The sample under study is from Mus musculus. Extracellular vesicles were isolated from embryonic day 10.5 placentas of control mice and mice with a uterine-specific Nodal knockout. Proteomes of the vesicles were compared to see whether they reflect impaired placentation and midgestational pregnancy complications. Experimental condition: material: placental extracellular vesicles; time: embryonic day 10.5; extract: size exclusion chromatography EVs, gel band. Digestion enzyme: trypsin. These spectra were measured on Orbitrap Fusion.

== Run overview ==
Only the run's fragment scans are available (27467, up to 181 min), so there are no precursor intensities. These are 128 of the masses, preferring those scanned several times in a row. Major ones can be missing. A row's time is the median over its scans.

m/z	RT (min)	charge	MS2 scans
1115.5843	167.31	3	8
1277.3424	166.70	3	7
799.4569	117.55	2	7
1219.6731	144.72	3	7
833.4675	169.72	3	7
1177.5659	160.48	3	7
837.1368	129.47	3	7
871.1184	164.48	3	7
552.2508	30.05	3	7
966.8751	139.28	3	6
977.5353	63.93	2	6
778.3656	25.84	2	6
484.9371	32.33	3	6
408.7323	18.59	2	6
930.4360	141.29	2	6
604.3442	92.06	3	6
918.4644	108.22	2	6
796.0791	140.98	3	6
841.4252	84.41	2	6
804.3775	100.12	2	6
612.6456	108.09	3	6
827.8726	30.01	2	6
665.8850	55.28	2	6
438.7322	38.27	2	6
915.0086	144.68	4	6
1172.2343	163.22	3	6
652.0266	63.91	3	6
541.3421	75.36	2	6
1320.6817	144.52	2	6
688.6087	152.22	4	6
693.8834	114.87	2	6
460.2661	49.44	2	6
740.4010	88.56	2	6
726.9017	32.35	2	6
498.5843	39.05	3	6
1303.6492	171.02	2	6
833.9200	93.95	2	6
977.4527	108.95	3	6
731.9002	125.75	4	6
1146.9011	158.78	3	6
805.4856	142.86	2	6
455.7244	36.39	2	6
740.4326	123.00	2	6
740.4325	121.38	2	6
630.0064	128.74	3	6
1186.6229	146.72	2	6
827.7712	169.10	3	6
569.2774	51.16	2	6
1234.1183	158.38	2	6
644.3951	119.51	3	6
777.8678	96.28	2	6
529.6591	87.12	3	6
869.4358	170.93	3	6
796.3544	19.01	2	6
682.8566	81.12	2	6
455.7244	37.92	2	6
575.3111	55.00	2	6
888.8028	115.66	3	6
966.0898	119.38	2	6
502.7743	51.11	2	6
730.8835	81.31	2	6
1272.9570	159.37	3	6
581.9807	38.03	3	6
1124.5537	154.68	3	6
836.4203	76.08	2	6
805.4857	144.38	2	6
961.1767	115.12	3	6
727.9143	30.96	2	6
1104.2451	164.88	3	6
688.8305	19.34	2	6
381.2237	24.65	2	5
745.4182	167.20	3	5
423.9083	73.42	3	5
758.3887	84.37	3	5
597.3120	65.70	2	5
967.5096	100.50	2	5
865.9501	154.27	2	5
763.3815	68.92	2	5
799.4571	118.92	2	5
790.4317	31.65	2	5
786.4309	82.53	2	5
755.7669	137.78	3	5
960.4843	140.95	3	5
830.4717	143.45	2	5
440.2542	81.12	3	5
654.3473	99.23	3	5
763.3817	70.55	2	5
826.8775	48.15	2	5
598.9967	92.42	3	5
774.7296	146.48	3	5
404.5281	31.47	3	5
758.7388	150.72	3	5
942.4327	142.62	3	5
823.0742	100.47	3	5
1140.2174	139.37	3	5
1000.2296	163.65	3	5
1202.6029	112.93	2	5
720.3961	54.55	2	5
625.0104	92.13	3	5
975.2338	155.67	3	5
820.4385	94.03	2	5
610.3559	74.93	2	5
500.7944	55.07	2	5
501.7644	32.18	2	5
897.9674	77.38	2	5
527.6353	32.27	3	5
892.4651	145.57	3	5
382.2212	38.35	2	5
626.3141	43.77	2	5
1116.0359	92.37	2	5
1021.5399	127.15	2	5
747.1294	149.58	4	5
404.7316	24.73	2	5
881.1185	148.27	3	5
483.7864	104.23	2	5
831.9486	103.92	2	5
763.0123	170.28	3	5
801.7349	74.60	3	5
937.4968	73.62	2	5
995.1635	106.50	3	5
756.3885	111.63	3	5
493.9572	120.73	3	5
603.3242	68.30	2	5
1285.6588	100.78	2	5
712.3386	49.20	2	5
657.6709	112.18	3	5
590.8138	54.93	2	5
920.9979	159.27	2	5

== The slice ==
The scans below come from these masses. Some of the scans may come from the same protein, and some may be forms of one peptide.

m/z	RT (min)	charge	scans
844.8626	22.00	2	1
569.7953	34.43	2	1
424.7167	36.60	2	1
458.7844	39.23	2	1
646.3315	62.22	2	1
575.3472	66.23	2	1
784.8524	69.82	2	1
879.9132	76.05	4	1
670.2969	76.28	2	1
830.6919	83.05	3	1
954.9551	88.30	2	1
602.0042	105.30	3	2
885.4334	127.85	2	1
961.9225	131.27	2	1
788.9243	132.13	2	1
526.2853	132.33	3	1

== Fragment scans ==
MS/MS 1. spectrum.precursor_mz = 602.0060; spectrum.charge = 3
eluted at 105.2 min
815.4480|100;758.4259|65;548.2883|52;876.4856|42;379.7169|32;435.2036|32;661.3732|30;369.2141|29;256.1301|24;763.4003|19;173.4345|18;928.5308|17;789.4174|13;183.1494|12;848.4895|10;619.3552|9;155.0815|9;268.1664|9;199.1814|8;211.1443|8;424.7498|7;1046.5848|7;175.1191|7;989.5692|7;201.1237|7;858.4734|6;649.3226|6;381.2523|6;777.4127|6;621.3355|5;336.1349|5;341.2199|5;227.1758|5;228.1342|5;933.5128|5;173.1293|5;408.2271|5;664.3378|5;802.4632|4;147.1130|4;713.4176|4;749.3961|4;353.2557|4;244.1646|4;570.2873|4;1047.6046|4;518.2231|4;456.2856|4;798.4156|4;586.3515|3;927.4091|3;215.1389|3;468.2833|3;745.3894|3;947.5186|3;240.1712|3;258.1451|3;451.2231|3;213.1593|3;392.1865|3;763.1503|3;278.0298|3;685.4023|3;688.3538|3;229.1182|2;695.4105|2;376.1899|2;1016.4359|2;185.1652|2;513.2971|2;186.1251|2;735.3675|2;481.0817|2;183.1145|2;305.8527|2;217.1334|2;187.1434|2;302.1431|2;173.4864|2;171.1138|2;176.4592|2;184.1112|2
Shortlist:
1. VKDLYSGLIGPLIVC[+58.0055]R (prob. 0.90)
Source protein: Ceruloplasmin (Cp, Q61147)
Explained peaks: y1 175.12 | y2 336.13 | y3 435.20 | y4 548.29 | y5 661.37 | y6 758.43 | y6 2+ 379.72 | y7 815.45 | y7 2+ 408.23 | y8 928.53 | b4 456.29 | b7 763.40 | b8 876.49 | b9 989.57 | b10 1046.58 | y7-NH3 798.42 | b2-NH3 211.14 | b7-H2O 745.39 | b8-H2O 858.47 | a8 848.49 | internal-GP 155.08 | internal-GL 171.11 | internal-IV-CO 185.17 | internal-LI-CO 199.18 | internal-DL-CO 201.12 | internal-IV 213.16 | internal-LI 227.18 | internal-DL 229.12 | internal-SGL 258.15 | internal-IGP 268.17 | internal-GLIG 341.22 | internal-LIGP 381.25 | internal-DLY 392.19 | b10 13C 1047.60

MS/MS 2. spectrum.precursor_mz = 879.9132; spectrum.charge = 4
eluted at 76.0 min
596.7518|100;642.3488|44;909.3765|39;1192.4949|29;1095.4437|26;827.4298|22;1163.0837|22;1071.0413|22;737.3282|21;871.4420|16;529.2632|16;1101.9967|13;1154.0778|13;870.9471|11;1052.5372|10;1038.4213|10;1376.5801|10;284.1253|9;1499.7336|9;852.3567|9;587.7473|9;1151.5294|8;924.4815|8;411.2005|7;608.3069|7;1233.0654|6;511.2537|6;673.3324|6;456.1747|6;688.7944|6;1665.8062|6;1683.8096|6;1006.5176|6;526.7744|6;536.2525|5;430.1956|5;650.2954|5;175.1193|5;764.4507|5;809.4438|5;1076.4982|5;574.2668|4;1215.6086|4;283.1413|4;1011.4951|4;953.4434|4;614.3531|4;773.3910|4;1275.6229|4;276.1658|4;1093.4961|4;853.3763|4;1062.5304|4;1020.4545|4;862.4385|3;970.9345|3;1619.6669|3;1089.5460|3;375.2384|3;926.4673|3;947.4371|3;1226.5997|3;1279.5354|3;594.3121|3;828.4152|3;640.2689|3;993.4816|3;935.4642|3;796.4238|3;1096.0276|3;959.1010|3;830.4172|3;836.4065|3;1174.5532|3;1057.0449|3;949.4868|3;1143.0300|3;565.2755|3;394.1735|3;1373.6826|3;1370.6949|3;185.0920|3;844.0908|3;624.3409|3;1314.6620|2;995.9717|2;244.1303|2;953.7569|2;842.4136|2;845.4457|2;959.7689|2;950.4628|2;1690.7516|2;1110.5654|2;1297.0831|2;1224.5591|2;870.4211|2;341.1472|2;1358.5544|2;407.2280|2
Shortlist:
1. ADDKVLPGQQYVYVLHANEPSPGEGDSNC[+58.0055]VTR (prob. 0.90)
Source protein: Ceruloplasmin (Cp, Q61147)
Explained peaks: y1 175.12 | y2 276.17 | y3 375.24 | y4 536.25 | y5 650.30 | y6 737.33 | y7 852.36 | y8 909.38 | y9 1038.42 | y10 1095.44 | y11 1192.49 | y11 2+ 596.75 | y12 1279.54 | y12 2+ 640.27 | y13 1376.58 | y13 2+ 688.79 | y15 1619.67 | y18 2+ 970.93 | y19 2+ 1020.45 | y20 2+ 1102.00 | y21 2+ 1151.53 | y22 2+ 1233.07 | y23 2+ 1297.08 | y26 3+ 959.10 | y30 2+ 1665.81 | b4 430.20 | b5 529.26 | b6 642.35 | b8 796.42 | b9 924.48 | b10 1052.54 | b10 2+ 526.77 | b11 1215.61 | b11 2+ 608.31 | b12 1314.66 | b15 2+ 845.45 | b18 2+ 1006.52 | b19 2+ 1071.04 | b21 2+ 1163.08 | y11-H2O 2+ 587.75 | y22-NH3 2+ 1224.56 | b5-H2O 511.25 | b6-H2O 624.34 | b19-NH3 2+ 1062.53 | b20-H2O 2+ 1110.57 | b21-H2O 2+ 1154.08 | a6 614.35 | internal-PS 185.09 | internal-DK 244.13 | internal-PGQ 283.14 | internal-PGE 284.13 | internal-NEP 341.15 | internal-PGQQ 411.20 | internal-PGEGD 456.17 | internal-PGQQY 574.27 | internal-PGQQYV 673.33

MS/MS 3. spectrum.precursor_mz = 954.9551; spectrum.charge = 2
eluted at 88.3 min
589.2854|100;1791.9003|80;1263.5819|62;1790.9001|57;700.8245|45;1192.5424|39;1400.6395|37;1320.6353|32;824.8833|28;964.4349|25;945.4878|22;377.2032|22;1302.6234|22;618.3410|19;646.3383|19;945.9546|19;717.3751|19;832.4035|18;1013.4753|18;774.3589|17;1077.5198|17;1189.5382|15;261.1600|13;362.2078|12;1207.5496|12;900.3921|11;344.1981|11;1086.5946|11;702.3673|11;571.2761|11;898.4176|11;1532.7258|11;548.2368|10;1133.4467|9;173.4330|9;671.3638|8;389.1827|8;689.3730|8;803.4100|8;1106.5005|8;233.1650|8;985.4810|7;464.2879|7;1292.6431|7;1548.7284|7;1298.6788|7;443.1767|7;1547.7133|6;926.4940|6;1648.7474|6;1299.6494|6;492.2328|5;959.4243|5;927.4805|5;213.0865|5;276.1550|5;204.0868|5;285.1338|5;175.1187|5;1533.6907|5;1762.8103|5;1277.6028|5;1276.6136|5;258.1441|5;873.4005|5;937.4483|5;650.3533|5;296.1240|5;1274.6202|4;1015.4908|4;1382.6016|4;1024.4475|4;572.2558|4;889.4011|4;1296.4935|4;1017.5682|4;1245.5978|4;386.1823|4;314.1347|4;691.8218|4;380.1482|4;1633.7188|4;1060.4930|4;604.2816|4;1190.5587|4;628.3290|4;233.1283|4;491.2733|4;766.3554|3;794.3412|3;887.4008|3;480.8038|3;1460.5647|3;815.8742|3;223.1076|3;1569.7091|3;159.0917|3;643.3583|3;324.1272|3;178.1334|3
Shortlist:
1. LFTFHADIC[+58.0055]TLPDTEK (prob. 0.90)
Source protein: Albumin (ALB, P02769, Bos taurus), a common contaminant
Explained peaks: y2 276.16 | y3 377.20 | y4 492.23 | y5 589.29 | y6 702.37 | y7 803.41 | y8 964.43 | y9 1077.52 | y10 1192.54 | y11 1263.58 | y12 1400.64 | y12 2+ 700.82 | y13 1547.71 | y13 2+ 774.36 | y14 1648.75 | y14 2+ 824.88 | y15 2+ 898.42 | b2 261.16 | b3 362.21 | b5 646.34 | b6 717.38 | b7 832.40 | b8 945.49 | b9 1106.50 | b10 1207.55 | b10 2+ 604.28 | b11 1320.64 | b13 1532.73 | b15 1762.81 | y2-H2O 258.14 | y5-H2O 571.28 | y5-NH3 572.26 | y9-NH3 1060.49 | y12-H2O 2+ 691.82 | y14-H2O 2+ 815.87 | b3-H2O 344.20 | b4-H2O 491.27 | b5-H2O 628.33 | b8-H2O 927.48 | b10-H2O 1189.54 | b11-H2O 1302.62 | a2 233.17 | a5 618.34 | a6 689.37 | a11 1292.64 | precursor-H2O 2+ 945.95 | internal-PD 213.09 | internal-FH 285.13 | internal-PDT-H2O 296.12 | internal-PDT 314.13 | internal-HAD 324.13 | internal-TFH 386.18 | internal-PDTE 443.18 | b10-H2O 13C 1190.56 | y13 13C 1548.73

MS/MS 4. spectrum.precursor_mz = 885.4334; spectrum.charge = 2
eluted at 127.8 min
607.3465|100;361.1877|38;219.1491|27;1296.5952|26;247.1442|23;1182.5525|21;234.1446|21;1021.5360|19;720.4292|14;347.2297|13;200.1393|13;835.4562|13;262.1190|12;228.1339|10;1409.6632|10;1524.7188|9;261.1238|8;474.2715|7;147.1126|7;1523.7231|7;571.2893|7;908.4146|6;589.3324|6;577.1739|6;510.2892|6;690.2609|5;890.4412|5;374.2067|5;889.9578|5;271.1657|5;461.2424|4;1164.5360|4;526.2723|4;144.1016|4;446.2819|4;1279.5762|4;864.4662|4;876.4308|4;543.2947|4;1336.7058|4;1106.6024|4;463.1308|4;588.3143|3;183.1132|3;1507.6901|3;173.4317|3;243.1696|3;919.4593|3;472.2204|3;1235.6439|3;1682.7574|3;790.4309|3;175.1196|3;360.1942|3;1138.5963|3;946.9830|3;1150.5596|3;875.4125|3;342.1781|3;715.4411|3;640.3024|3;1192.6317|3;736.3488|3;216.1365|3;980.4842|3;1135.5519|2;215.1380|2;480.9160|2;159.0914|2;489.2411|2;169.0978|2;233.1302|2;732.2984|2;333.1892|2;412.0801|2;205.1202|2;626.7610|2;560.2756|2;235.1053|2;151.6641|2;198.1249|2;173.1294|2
Shortlist:
1. VFNLNC[+58.0055]WDIPYLSK (prob. 0.90)
Source protein: Sphingomyelin phosphodiesterase 2 (Smpd2, O70572)
Explained peaks: y1 147.11 | y2 234.14 | y3 347.23 | y4 510.29 | y5 607.35 | y6 720.43 | y7 835.46 | y8 1021.54 | y9 1182.55 | y10 1296.60 | y12 1523.72 | b2 247.14 | b3 361.19 | b4 474.27 | b5 588.31 | y2-H2O 216.14 | y5-H2O 589.33 | y9-H2O 1164.54 | y10-NH3 1279.58 | b5-NH3 571.29 | b6-NH3 732.30 | a2 219.15 | a3 333.19 | a4 446.28 | precursor-H2O 2+ 876.43 | internal-NL-CO 200.14 | internal-NL 228.13 | internal-PY-CO 233.13 | internal-PY 261.12 | internal-FN 262.12 | internal-NLN 342.18 | internal-IPY 374.21 | internal-PYLS 461.24 | internal-C[+58.0055]WD 463.13 | internal-FNLN 489.24 | internal-NC[+58.0055]WD 577.17 | immonium W 159.09 | y12 13C 1524.72

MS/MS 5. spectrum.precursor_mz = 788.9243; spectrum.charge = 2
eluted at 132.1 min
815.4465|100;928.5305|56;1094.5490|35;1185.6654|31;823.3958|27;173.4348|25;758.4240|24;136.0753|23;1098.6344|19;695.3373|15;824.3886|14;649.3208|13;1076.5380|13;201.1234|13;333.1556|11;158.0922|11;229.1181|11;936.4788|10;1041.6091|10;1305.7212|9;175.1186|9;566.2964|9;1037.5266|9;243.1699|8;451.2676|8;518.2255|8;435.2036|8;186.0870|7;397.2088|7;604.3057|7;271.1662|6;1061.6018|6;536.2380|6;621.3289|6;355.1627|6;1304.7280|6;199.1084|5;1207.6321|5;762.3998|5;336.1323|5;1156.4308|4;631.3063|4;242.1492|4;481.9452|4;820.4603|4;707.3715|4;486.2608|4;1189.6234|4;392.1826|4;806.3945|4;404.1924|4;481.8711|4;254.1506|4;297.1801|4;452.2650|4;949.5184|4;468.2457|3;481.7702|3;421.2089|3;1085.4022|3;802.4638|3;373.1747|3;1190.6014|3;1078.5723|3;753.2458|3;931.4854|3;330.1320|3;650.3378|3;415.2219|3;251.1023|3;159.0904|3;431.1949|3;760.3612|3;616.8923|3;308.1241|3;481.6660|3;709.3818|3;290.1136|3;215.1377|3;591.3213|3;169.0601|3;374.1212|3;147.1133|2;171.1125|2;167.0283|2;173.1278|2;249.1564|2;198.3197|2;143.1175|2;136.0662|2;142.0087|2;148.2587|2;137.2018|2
Relative to scan 1, the neutral mass is about 227.16 Da lighter. Recurring here: that scan's y1, y2, y3, y6, y7 and y8. Shifted by that mass: scan 1's b4 to 229.12 (b2 here), b7 to 536.24 (b5 here), b8 to 649.32 (b6 here), b9 to 762.40 (b7 here).
Shortlist:
1. DLYSGLIGPLIVC[+58.0055]R (prob. 0.90)
Source protein: Ceruloplasmin (Cp, Q61147)
Explained peaks: y1 175.12 | y2 336.13 | y3 435.20 | y6 758.42 | y7 815.45 | y8 928.53 | y9 1041.61 | y10 1098.63 | y11 1185.67 | b2 229.12 | b3 392.18 | b5 536.24 | b6 649.32 | b7 762.40 | y1-NH3 158.09 | b5-H2O 518.23 | b6-H2O 631.31 | a2 201.12 | a6 621.33 | internal-GL-CO 143.12 | internal-GL 171.11 | internal-YS 251.10 | internal-YSG-H2O 290.11 | internal-YSG 308.12 | internal-LYSG 421.21 | immonium Y 136.08

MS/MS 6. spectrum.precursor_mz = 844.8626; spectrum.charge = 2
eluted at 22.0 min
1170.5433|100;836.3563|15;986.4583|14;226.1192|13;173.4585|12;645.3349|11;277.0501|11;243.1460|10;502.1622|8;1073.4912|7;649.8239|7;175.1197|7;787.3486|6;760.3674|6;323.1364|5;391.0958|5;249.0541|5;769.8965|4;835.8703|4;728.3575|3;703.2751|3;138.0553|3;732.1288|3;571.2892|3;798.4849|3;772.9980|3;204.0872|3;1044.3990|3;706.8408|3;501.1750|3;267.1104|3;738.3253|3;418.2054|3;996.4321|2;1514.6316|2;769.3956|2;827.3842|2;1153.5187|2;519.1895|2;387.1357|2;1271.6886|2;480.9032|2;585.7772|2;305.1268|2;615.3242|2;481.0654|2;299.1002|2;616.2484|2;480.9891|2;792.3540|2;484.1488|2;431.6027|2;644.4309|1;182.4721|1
Shortlist:
1. DC[+58.0055]NKPSPEDNIQDR (prob. 0.90)
Source protein: Ceruloplasmin (Cp, Q61147)
Explained peaks: y1 175.12 | y3 418.21 | y5 645.33 | y6 760.37 | y8 986.46 | y9 1073.49 | y10 1170.54 | y10 2+ 585.78 | y11 2+ 649.82 | y12 2+ 706.84 | y13 2+ 787.35 | b2 277.05 | b3 391.10 | b4 519.19 | b5 616.25 | b6 703.28 | b9 1044.40 | y10-NH3 1153.52 | b4-H2O 501.18 | b4-NH3 502.16 | a2 249.05 | precursor-NH3 2+ 836.36 | internal-NK 243.15

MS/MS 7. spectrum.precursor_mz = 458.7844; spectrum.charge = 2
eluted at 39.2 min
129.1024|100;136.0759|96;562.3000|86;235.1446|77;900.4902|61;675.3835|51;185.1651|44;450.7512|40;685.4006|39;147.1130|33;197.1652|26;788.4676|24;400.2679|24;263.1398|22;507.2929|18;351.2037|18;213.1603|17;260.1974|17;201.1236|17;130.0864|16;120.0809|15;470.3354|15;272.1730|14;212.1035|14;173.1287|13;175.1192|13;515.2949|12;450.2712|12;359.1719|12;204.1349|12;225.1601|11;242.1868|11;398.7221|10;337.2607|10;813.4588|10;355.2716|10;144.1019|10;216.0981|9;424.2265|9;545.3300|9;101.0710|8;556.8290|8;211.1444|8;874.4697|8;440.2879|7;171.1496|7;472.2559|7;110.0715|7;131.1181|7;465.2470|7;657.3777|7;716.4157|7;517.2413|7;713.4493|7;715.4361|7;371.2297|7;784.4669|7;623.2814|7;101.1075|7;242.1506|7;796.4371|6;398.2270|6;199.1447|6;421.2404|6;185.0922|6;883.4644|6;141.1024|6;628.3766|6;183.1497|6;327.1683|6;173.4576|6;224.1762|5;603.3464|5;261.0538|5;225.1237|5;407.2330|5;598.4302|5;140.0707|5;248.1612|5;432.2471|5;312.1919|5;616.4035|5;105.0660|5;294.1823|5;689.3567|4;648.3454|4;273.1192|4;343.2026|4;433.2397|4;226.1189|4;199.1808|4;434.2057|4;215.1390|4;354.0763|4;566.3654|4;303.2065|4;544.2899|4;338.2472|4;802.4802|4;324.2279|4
Shortlist:
1. KLLPNFGK (prob. 0.99)
Source protein: AMP deaminase 3 (Ampd3, O08739)
Explained peaks: y1 147.11 | y2 204.13 | y3 351.20 | y4 465.25 | y5 562.30 | y6 675.38 | y7 788.47 | b2 242.19 | b3 355.27 | b5 566.37 | y1-H2O 129.10 | y1-NH3 130.09 | b2-H2O 224.18 | b2-NH3 225.16 | b3-H2O 337.26 | b3-NH3 338.25 | a1 101.11 | precursor-NH3 2+ 450.27 | internal-LLP 324.23 | internal-PNF 359.17 | internal-LPNF 472.26 | immonium F 120.08

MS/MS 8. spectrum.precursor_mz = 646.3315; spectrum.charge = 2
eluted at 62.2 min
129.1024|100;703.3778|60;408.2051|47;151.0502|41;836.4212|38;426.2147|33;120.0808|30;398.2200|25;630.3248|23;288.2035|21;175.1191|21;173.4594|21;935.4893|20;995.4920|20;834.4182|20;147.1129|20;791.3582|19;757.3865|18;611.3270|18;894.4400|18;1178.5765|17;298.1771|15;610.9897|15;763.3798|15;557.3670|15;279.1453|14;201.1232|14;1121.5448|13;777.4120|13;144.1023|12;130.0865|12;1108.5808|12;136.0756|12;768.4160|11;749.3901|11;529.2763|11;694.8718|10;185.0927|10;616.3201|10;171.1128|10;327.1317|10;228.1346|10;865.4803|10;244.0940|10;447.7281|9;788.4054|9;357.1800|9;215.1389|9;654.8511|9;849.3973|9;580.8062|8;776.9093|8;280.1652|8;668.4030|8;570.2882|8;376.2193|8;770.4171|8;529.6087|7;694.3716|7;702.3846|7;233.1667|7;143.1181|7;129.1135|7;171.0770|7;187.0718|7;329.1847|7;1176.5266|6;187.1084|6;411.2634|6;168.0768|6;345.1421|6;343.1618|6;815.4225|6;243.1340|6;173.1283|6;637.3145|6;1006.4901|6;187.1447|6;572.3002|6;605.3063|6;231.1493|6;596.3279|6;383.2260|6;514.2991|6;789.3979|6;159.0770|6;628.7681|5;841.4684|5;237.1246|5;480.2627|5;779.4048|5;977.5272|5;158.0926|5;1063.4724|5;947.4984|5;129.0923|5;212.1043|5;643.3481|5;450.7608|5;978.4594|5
Shortlist:
1. LGGEVSC[+58.0055]LVAGTK (prob. 0.90)
Source protein: Electron transfer flavoprotein subunit alpha, mitochondrial (Etfa, Q99LC5)
Explained peaks: y1 147.11 | y4 376.22 | y7 749.39 | y8 836.42 | y9 935.49 | y11 1121.54 | y12 1178.58 | b2 171.11 | b3 228.13 | b4 357.18 | y1-H2O 129.10 | y1-NH3 130.09 | a2 143.12 | a4 329.18

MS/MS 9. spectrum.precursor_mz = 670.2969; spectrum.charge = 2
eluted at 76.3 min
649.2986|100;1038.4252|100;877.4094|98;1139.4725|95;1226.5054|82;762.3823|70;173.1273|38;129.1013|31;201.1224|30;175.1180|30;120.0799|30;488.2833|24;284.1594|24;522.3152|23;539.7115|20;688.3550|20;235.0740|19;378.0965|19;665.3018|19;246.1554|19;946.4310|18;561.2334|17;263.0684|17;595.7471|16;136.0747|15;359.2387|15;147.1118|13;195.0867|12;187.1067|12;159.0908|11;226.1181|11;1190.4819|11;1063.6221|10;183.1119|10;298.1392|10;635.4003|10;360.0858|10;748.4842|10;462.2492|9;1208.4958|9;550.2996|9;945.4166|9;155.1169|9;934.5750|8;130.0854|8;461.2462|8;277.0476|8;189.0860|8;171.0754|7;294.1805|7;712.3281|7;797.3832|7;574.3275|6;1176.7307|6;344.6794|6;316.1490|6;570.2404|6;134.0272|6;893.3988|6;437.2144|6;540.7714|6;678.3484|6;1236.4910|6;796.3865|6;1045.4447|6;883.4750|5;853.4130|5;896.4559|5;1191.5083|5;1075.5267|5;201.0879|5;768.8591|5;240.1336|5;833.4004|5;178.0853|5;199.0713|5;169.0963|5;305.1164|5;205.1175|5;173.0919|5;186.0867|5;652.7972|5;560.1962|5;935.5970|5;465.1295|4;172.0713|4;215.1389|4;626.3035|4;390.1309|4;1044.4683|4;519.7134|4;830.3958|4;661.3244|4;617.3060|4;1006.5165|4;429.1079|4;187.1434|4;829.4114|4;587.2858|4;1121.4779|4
Shortlist:
1. LSTC[+58.0055]DLC[+58.0055]EIAR (prob. 0.90)
Source protein: AMP deaminase 3 (Ampd3, O08739)
Explained peaks: y1 175.12 | y2 246.16 | y3 359.24 | y4 488.28 | y5 649.30 | y6 762.38 | y7 877.41 | y8 1038.43 | y8 2+ 519.71 | y9 1139.47 | y9 2+ 570.24 | y10 1226.51 | b2 201.12 | y5-H2O 2+ 316.15 | y9-H2O 2+ 561.23 | y10-H2O 1208.50 | b2-H2O 183.11 | b3-H2O 284.16 | a2 173.13 | internal-ST-H2O 171.08 | internal-ST 189.09 | internal-TC[+58.0055]-CO 235.07 | internal-TC[+58.0055] 263.07 | internal-C[+58.0055]D 277.05 | internal-TC[+58.0055]D-H2O 360.09 | internal-TC[+58.0055]D 378.10 | internal-C[+58.0055]DL 390.13 | internal-STC[+58.0055]D 465.13

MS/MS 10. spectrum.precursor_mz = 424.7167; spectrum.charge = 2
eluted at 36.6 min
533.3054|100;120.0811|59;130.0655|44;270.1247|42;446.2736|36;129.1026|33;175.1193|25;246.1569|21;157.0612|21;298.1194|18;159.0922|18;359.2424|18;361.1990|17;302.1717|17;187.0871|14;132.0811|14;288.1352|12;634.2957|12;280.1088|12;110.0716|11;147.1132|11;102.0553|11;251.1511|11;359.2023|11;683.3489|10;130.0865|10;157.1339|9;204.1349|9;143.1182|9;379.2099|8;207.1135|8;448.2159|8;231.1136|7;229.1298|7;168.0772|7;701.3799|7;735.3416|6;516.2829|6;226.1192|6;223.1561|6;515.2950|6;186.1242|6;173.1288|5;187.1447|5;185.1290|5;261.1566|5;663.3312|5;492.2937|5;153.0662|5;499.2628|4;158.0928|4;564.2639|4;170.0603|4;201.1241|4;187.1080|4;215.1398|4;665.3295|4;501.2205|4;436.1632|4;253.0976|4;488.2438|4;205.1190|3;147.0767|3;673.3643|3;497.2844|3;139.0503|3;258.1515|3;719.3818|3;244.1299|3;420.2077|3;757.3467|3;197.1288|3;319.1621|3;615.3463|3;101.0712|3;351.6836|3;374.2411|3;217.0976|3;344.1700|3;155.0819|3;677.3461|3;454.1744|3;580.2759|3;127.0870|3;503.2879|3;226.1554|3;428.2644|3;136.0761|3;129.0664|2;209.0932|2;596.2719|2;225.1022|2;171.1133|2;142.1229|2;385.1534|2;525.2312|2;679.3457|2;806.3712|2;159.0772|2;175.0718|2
Shortlist:
1. EWSSLAR (prob. 0.99)
Source protein: AMP deaminase 3 (Ampd3, O08739)
Explained peaks: y1 175.12 | y2 246.16 | y3 359.24 | y4 446.27 | y5 533.31 | y6 719.38 | y1-NH3 158.09 | y2-NH3 229.13 | y4-H2O 428.26 | y5-H2O 515.30 | y5-NH3 516.28 | y5-H2O 2+ 258.15 | y6-H2O 701.38 | y6-NH3 2+ 351.68 | b2-H2O 298.12 | b3-H2O 385.15 | a1 102.06 | a2 288.14 | immonium W 159.09

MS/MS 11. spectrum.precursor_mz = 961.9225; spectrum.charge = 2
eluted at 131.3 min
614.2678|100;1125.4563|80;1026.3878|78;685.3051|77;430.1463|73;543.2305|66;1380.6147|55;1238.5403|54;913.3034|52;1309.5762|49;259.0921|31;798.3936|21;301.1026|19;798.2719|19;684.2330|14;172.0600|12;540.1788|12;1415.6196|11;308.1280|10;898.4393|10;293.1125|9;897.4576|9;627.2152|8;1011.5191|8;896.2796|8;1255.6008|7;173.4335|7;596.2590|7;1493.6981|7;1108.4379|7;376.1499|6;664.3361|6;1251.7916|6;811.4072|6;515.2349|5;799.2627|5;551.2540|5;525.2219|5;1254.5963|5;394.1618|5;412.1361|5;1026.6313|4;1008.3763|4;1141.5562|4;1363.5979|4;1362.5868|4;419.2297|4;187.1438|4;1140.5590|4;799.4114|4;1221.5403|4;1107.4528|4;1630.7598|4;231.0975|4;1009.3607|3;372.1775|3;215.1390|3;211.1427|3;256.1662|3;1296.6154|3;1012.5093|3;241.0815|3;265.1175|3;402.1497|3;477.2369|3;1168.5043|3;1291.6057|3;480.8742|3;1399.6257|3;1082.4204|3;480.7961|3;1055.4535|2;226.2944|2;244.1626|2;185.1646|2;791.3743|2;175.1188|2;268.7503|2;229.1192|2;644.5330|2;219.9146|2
Shortlist:
1. YETLC[+58.0055]N[+0.9840]ELSFLSDAMK (prob. 0.90)
Source protein: AMP deaminase 3 (Ampd3, O08739)
Explained peaks: y5 551.25 | y6 664.34 | y7 811.41 | y8 898.44 | y9 1011.52 | y10 1140.56 | y11 1255.60 | y14 1630.76 | b2 293.11 | b3 394.16 | y11-NH3 1238.54 | b3-H2O 376.15 | b8-NH3 1008.38 | a2 265.12 | y9 13C 1012.51 | y10 13C 1141.56

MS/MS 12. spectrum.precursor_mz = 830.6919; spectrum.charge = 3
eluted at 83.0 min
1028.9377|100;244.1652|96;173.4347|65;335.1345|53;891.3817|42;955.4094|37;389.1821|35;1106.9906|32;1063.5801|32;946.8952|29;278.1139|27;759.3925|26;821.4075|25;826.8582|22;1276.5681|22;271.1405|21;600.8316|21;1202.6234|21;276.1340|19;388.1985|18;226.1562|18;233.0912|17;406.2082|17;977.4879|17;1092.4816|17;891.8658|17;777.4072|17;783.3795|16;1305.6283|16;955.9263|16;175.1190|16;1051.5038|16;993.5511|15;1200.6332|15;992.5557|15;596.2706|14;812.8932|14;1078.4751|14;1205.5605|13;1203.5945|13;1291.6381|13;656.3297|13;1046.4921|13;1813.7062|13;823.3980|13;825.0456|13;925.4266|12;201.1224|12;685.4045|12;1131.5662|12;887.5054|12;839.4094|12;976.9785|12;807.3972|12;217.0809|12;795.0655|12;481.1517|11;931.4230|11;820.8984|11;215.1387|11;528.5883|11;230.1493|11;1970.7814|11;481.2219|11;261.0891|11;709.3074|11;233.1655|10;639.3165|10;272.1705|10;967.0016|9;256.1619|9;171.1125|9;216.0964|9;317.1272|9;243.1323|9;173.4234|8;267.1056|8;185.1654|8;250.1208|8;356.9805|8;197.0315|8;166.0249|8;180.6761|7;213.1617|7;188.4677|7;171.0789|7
Shortlist:
1. YNGVFQEC[+58.0055]C[+58.0055]QAEDKGAC[+58.0055]LLPK (prob. 0.90)
Source protein: Albumin (ALB, P02769, Bos taurus), a common contaminant
Explained peaks: y2 244.17 | y7 759.39 | y8 887.51 | y10 1131.57 | y11 1202.62 | y14 2+ 826.86 | y15 2+ 891.38 | y16 2+ 955.41 | y17 2+ 1028.94 | y18 2+ 1078.48 | y19 2+ 1106.99 | b2 278.11 | b3 335.13 | y2-H2O 226.16 | y16-NH3 2+ 946.90 | b2-NH3 261.09 | b3-H2O 317.13 | a2 250.12 | internal-NGV 271.14 | y16 2+ 13C 955.93

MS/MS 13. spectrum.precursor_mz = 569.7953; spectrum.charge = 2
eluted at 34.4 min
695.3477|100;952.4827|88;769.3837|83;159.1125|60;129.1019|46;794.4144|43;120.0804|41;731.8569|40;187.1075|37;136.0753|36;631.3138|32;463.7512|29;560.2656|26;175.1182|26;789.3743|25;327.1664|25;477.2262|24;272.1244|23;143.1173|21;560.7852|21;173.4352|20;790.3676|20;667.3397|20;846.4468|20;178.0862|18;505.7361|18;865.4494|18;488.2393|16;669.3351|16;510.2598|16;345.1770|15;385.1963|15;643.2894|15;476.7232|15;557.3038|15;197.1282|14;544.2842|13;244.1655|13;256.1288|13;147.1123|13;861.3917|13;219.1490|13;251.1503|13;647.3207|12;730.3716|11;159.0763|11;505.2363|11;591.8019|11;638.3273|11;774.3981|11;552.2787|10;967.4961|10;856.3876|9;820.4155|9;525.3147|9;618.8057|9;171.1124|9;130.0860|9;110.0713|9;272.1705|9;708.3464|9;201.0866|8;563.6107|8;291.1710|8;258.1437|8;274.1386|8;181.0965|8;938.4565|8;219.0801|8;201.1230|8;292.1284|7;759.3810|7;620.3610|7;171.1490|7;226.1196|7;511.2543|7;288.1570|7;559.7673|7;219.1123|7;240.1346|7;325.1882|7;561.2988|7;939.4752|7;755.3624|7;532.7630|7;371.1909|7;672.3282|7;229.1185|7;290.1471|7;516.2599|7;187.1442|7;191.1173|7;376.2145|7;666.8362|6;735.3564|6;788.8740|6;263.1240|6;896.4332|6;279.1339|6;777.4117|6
Shortlist:
1. SVSAVGQTFSR (prob. 0.99)
Source protein: Protein amnionless (Amn, Q99JB7)
Explained peaks: y1 175.12 | y4 510.26 | y5 638.33 | y6 695.35 | y7 794.41 | y8 865.45 | y9 952.48 | b2 187.11 | b3 274.14 | b4 345.18 | b8 730.37 | b3-H2O 256.13 | b4-H2O 327.17 | a2 159.11 | precursor-H2O 2+ 560.79 | internal-VSA-H2O 240.13 | internal-VSA 258.14 | immonium F 120.08 | y4 13C 511.25

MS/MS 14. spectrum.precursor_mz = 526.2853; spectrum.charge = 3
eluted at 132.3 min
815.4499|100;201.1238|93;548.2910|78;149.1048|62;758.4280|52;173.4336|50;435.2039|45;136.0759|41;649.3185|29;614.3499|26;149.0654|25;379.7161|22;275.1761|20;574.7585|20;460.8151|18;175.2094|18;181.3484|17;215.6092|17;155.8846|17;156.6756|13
The same neutral mass as scan 5, at another charge and at about the same time. Recurring here: that scan's b6, y3, y6 and y7.
Shortlist:
1. DLYSGLIGPLIVC[+58.0055]R (prob. 0.90)
Source protein: Ceruloplasmin (Cp, Q61147)
Explained peaks: y3 435.20 | y4 548.29 | y6 758.43 | y6 2+ 379.72 | y7 815.45 | b6 649.32 | a2 201.12 | immonium Y 136.08

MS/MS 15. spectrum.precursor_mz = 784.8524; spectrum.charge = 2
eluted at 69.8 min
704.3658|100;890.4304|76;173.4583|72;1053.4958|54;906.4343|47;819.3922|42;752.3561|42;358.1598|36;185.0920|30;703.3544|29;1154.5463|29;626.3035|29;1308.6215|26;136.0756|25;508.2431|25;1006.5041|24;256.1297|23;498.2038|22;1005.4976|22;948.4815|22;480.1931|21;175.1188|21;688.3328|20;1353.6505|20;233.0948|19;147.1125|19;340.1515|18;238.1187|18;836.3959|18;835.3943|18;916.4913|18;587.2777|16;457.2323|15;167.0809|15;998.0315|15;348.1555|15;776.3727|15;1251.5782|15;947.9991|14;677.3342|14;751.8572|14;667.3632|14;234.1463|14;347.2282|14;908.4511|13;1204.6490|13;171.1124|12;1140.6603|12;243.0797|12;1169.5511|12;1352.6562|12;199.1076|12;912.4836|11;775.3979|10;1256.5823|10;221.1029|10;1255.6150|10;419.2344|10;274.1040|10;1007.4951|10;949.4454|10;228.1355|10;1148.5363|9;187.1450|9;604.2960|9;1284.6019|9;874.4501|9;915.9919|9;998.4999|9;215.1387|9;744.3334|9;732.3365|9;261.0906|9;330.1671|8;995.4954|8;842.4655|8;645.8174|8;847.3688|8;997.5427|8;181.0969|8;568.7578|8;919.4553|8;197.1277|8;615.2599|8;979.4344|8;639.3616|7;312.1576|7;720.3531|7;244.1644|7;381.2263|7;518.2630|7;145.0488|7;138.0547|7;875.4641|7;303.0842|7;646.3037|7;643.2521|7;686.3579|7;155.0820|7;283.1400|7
Shortlist:
1. EMGPTYADPVC[+58.0055]LSK (prob. 0.90)
Source protein: Ceruloplasmin (Cp, Q61147)
Explained peaks: y1 147.11 | y2 234.15 | y3 347.23 | y4 508.24 | y6 704.37 | y7 819.39 | y8 890.43 | y9 1053.50 | y10 1154.55 | y11 1251.58 | y11 2+ 626.30 | y12 1308.62 | b2 261.09 | y6-H2O 686.36 | y10-H2O 2+ 568.76 | y12-H2O 2+ 645.82 | y12-NH3 2+ 646.30 | b2-H2O 243.08 | b5-H2O 498.20 | a2 233.09 | internal-GPT-H2O 238.12 | internal-GPT 256.13 | internal-DPV 312.16 | immonium Y 136.08

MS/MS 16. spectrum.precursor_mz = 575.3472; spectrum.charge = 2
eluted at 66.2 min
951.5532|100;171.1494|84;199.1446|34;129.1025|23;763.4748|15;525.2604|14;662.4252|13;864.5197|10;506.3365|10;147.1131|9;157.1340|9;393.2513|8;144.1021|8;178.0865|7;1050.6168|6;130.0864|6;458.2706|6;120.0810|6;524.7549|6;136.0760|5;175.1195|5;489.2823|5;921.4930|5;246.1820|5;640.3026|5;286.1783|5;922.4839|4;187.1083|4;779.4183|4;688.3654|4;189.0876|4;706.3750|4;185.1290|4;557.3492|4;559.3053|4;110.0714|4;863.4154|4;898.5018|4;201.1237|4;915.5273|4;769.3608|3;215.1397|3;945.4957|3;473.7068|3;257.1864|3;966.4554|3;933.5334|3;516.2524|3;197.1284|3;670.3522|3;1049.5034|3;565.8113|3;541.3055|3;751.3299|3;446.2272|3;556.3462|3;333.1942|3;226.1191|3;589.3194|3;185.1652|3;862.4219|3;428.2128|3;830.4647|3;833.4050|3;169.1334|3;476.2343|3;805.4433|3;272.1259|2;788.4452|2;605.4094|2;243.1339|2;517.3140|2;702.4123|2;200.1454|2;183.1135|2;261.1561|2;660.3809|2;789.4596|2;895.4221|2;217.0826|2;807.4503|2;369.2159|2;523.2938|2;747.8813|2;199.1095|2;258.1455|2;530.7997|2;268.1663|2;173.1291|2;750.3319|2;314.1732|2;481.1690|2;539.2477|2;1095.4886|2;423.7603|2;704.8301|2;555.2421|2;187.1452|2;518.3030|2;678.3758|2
Shortlist:
1. VVSTTGVLFVK (prob. 0.99)
Source protein: Inactive tyrosine-protein kinase transmembrane receptor ROR1 (Ror1, Q9Z139)
Explained peaks: y1 147.11 | y2 246.18 | y3 393.25 | y4 506.34 | y5 605.41 | y6 662.43 | y7 763.47 | y8 864.52 | y9 951.55 | y10 1050.62 | b2 199.14 | b3 286.18 | y1-H2O 129.10 | y1-NH3 130.09 | y8-H2O 2+ 423.76 | y9-H2O 933.53 | b3-H2O 268.17 | b4-H2O 369.22 | a2 171.15 | internal-VS 187.11 | internal-ST 189.09 | internal-TGV 258.15 | internal-LF 261.16 | immonium F 120.08 | b2 13C 200.15

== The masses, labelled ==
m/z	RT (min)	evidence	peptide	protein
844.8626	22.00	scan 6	DC[+58.0055]NKPSPEDNIQDR	Cp
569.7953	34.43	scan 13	SVSAVGQTFSR	Amn
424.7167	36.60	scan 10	EWSSLAR	Ampd3
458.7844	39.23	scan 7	KLLPNFGK	Ampd3
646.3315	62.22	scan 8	LGGEVSC[+58.0055]LVAGTK	Etfa
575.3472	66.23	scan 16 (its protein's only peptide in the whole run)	VVSTTGVLFVK	Ror1 (rests on one peptide)
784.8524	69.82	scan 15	EMGPTYADPVC[+58.0055]LSK	Cp
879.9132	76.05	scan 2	ADDKVLPGQQYVYVLHANEPSPGEGDSNC[+58.0055]VTR	Cp
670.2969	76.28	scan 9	LSTC[+58.0055]DLC[+58.0055]EIAR	Ampd3
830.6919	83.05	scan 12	YNGVFQEC[+58.0055]C[+58.0055]QAEDKGAC[+58.0055]LLPK	ALB of Bos taurus, a contaminant
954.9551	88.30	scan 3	LFTFHADIC[+58.0055]TLPDTEK	ALB of Bos taurus, a contaminant
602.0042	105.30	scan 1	VKDLYSGLIGPLIVC[+58.0055]R	Cp
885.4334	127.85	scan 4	VFNLNC[+58.0055]WDIPYLSK	Smpd2
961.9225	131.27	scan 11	YETLC[+58.0055]N[+0.9840]ELSFLSDAMK	Ampd3
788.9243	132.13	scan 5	DLYSGLIGPLIVC[+58.0055]R	Cp
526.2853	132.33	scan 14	DLYSGLIGPLIVC[+58.0055]R	Cp

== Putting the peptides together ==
- Scans 1, 2, 5, 6, 14 and 15: 5 peptides of Ceruloplasmin (Cp, Q61147). These scans cover residues 145-176, 355-368, 519-532 and 881-896 of its 1061 residues.
- Scans 3 and 12: 2 peptides of Albumin (ALB, P02769, Bos taurus), a common contaminant. These scans cover residues 184-204 and 529-544 of its 607 residues.
- Scans 7, 9, 10 and 11: 4 peptides of AMP deaminase 3 (Ampd3, O08739). These scans cover residues 448-454, 483-490, 687-697 and 742-757 of its 766 residues.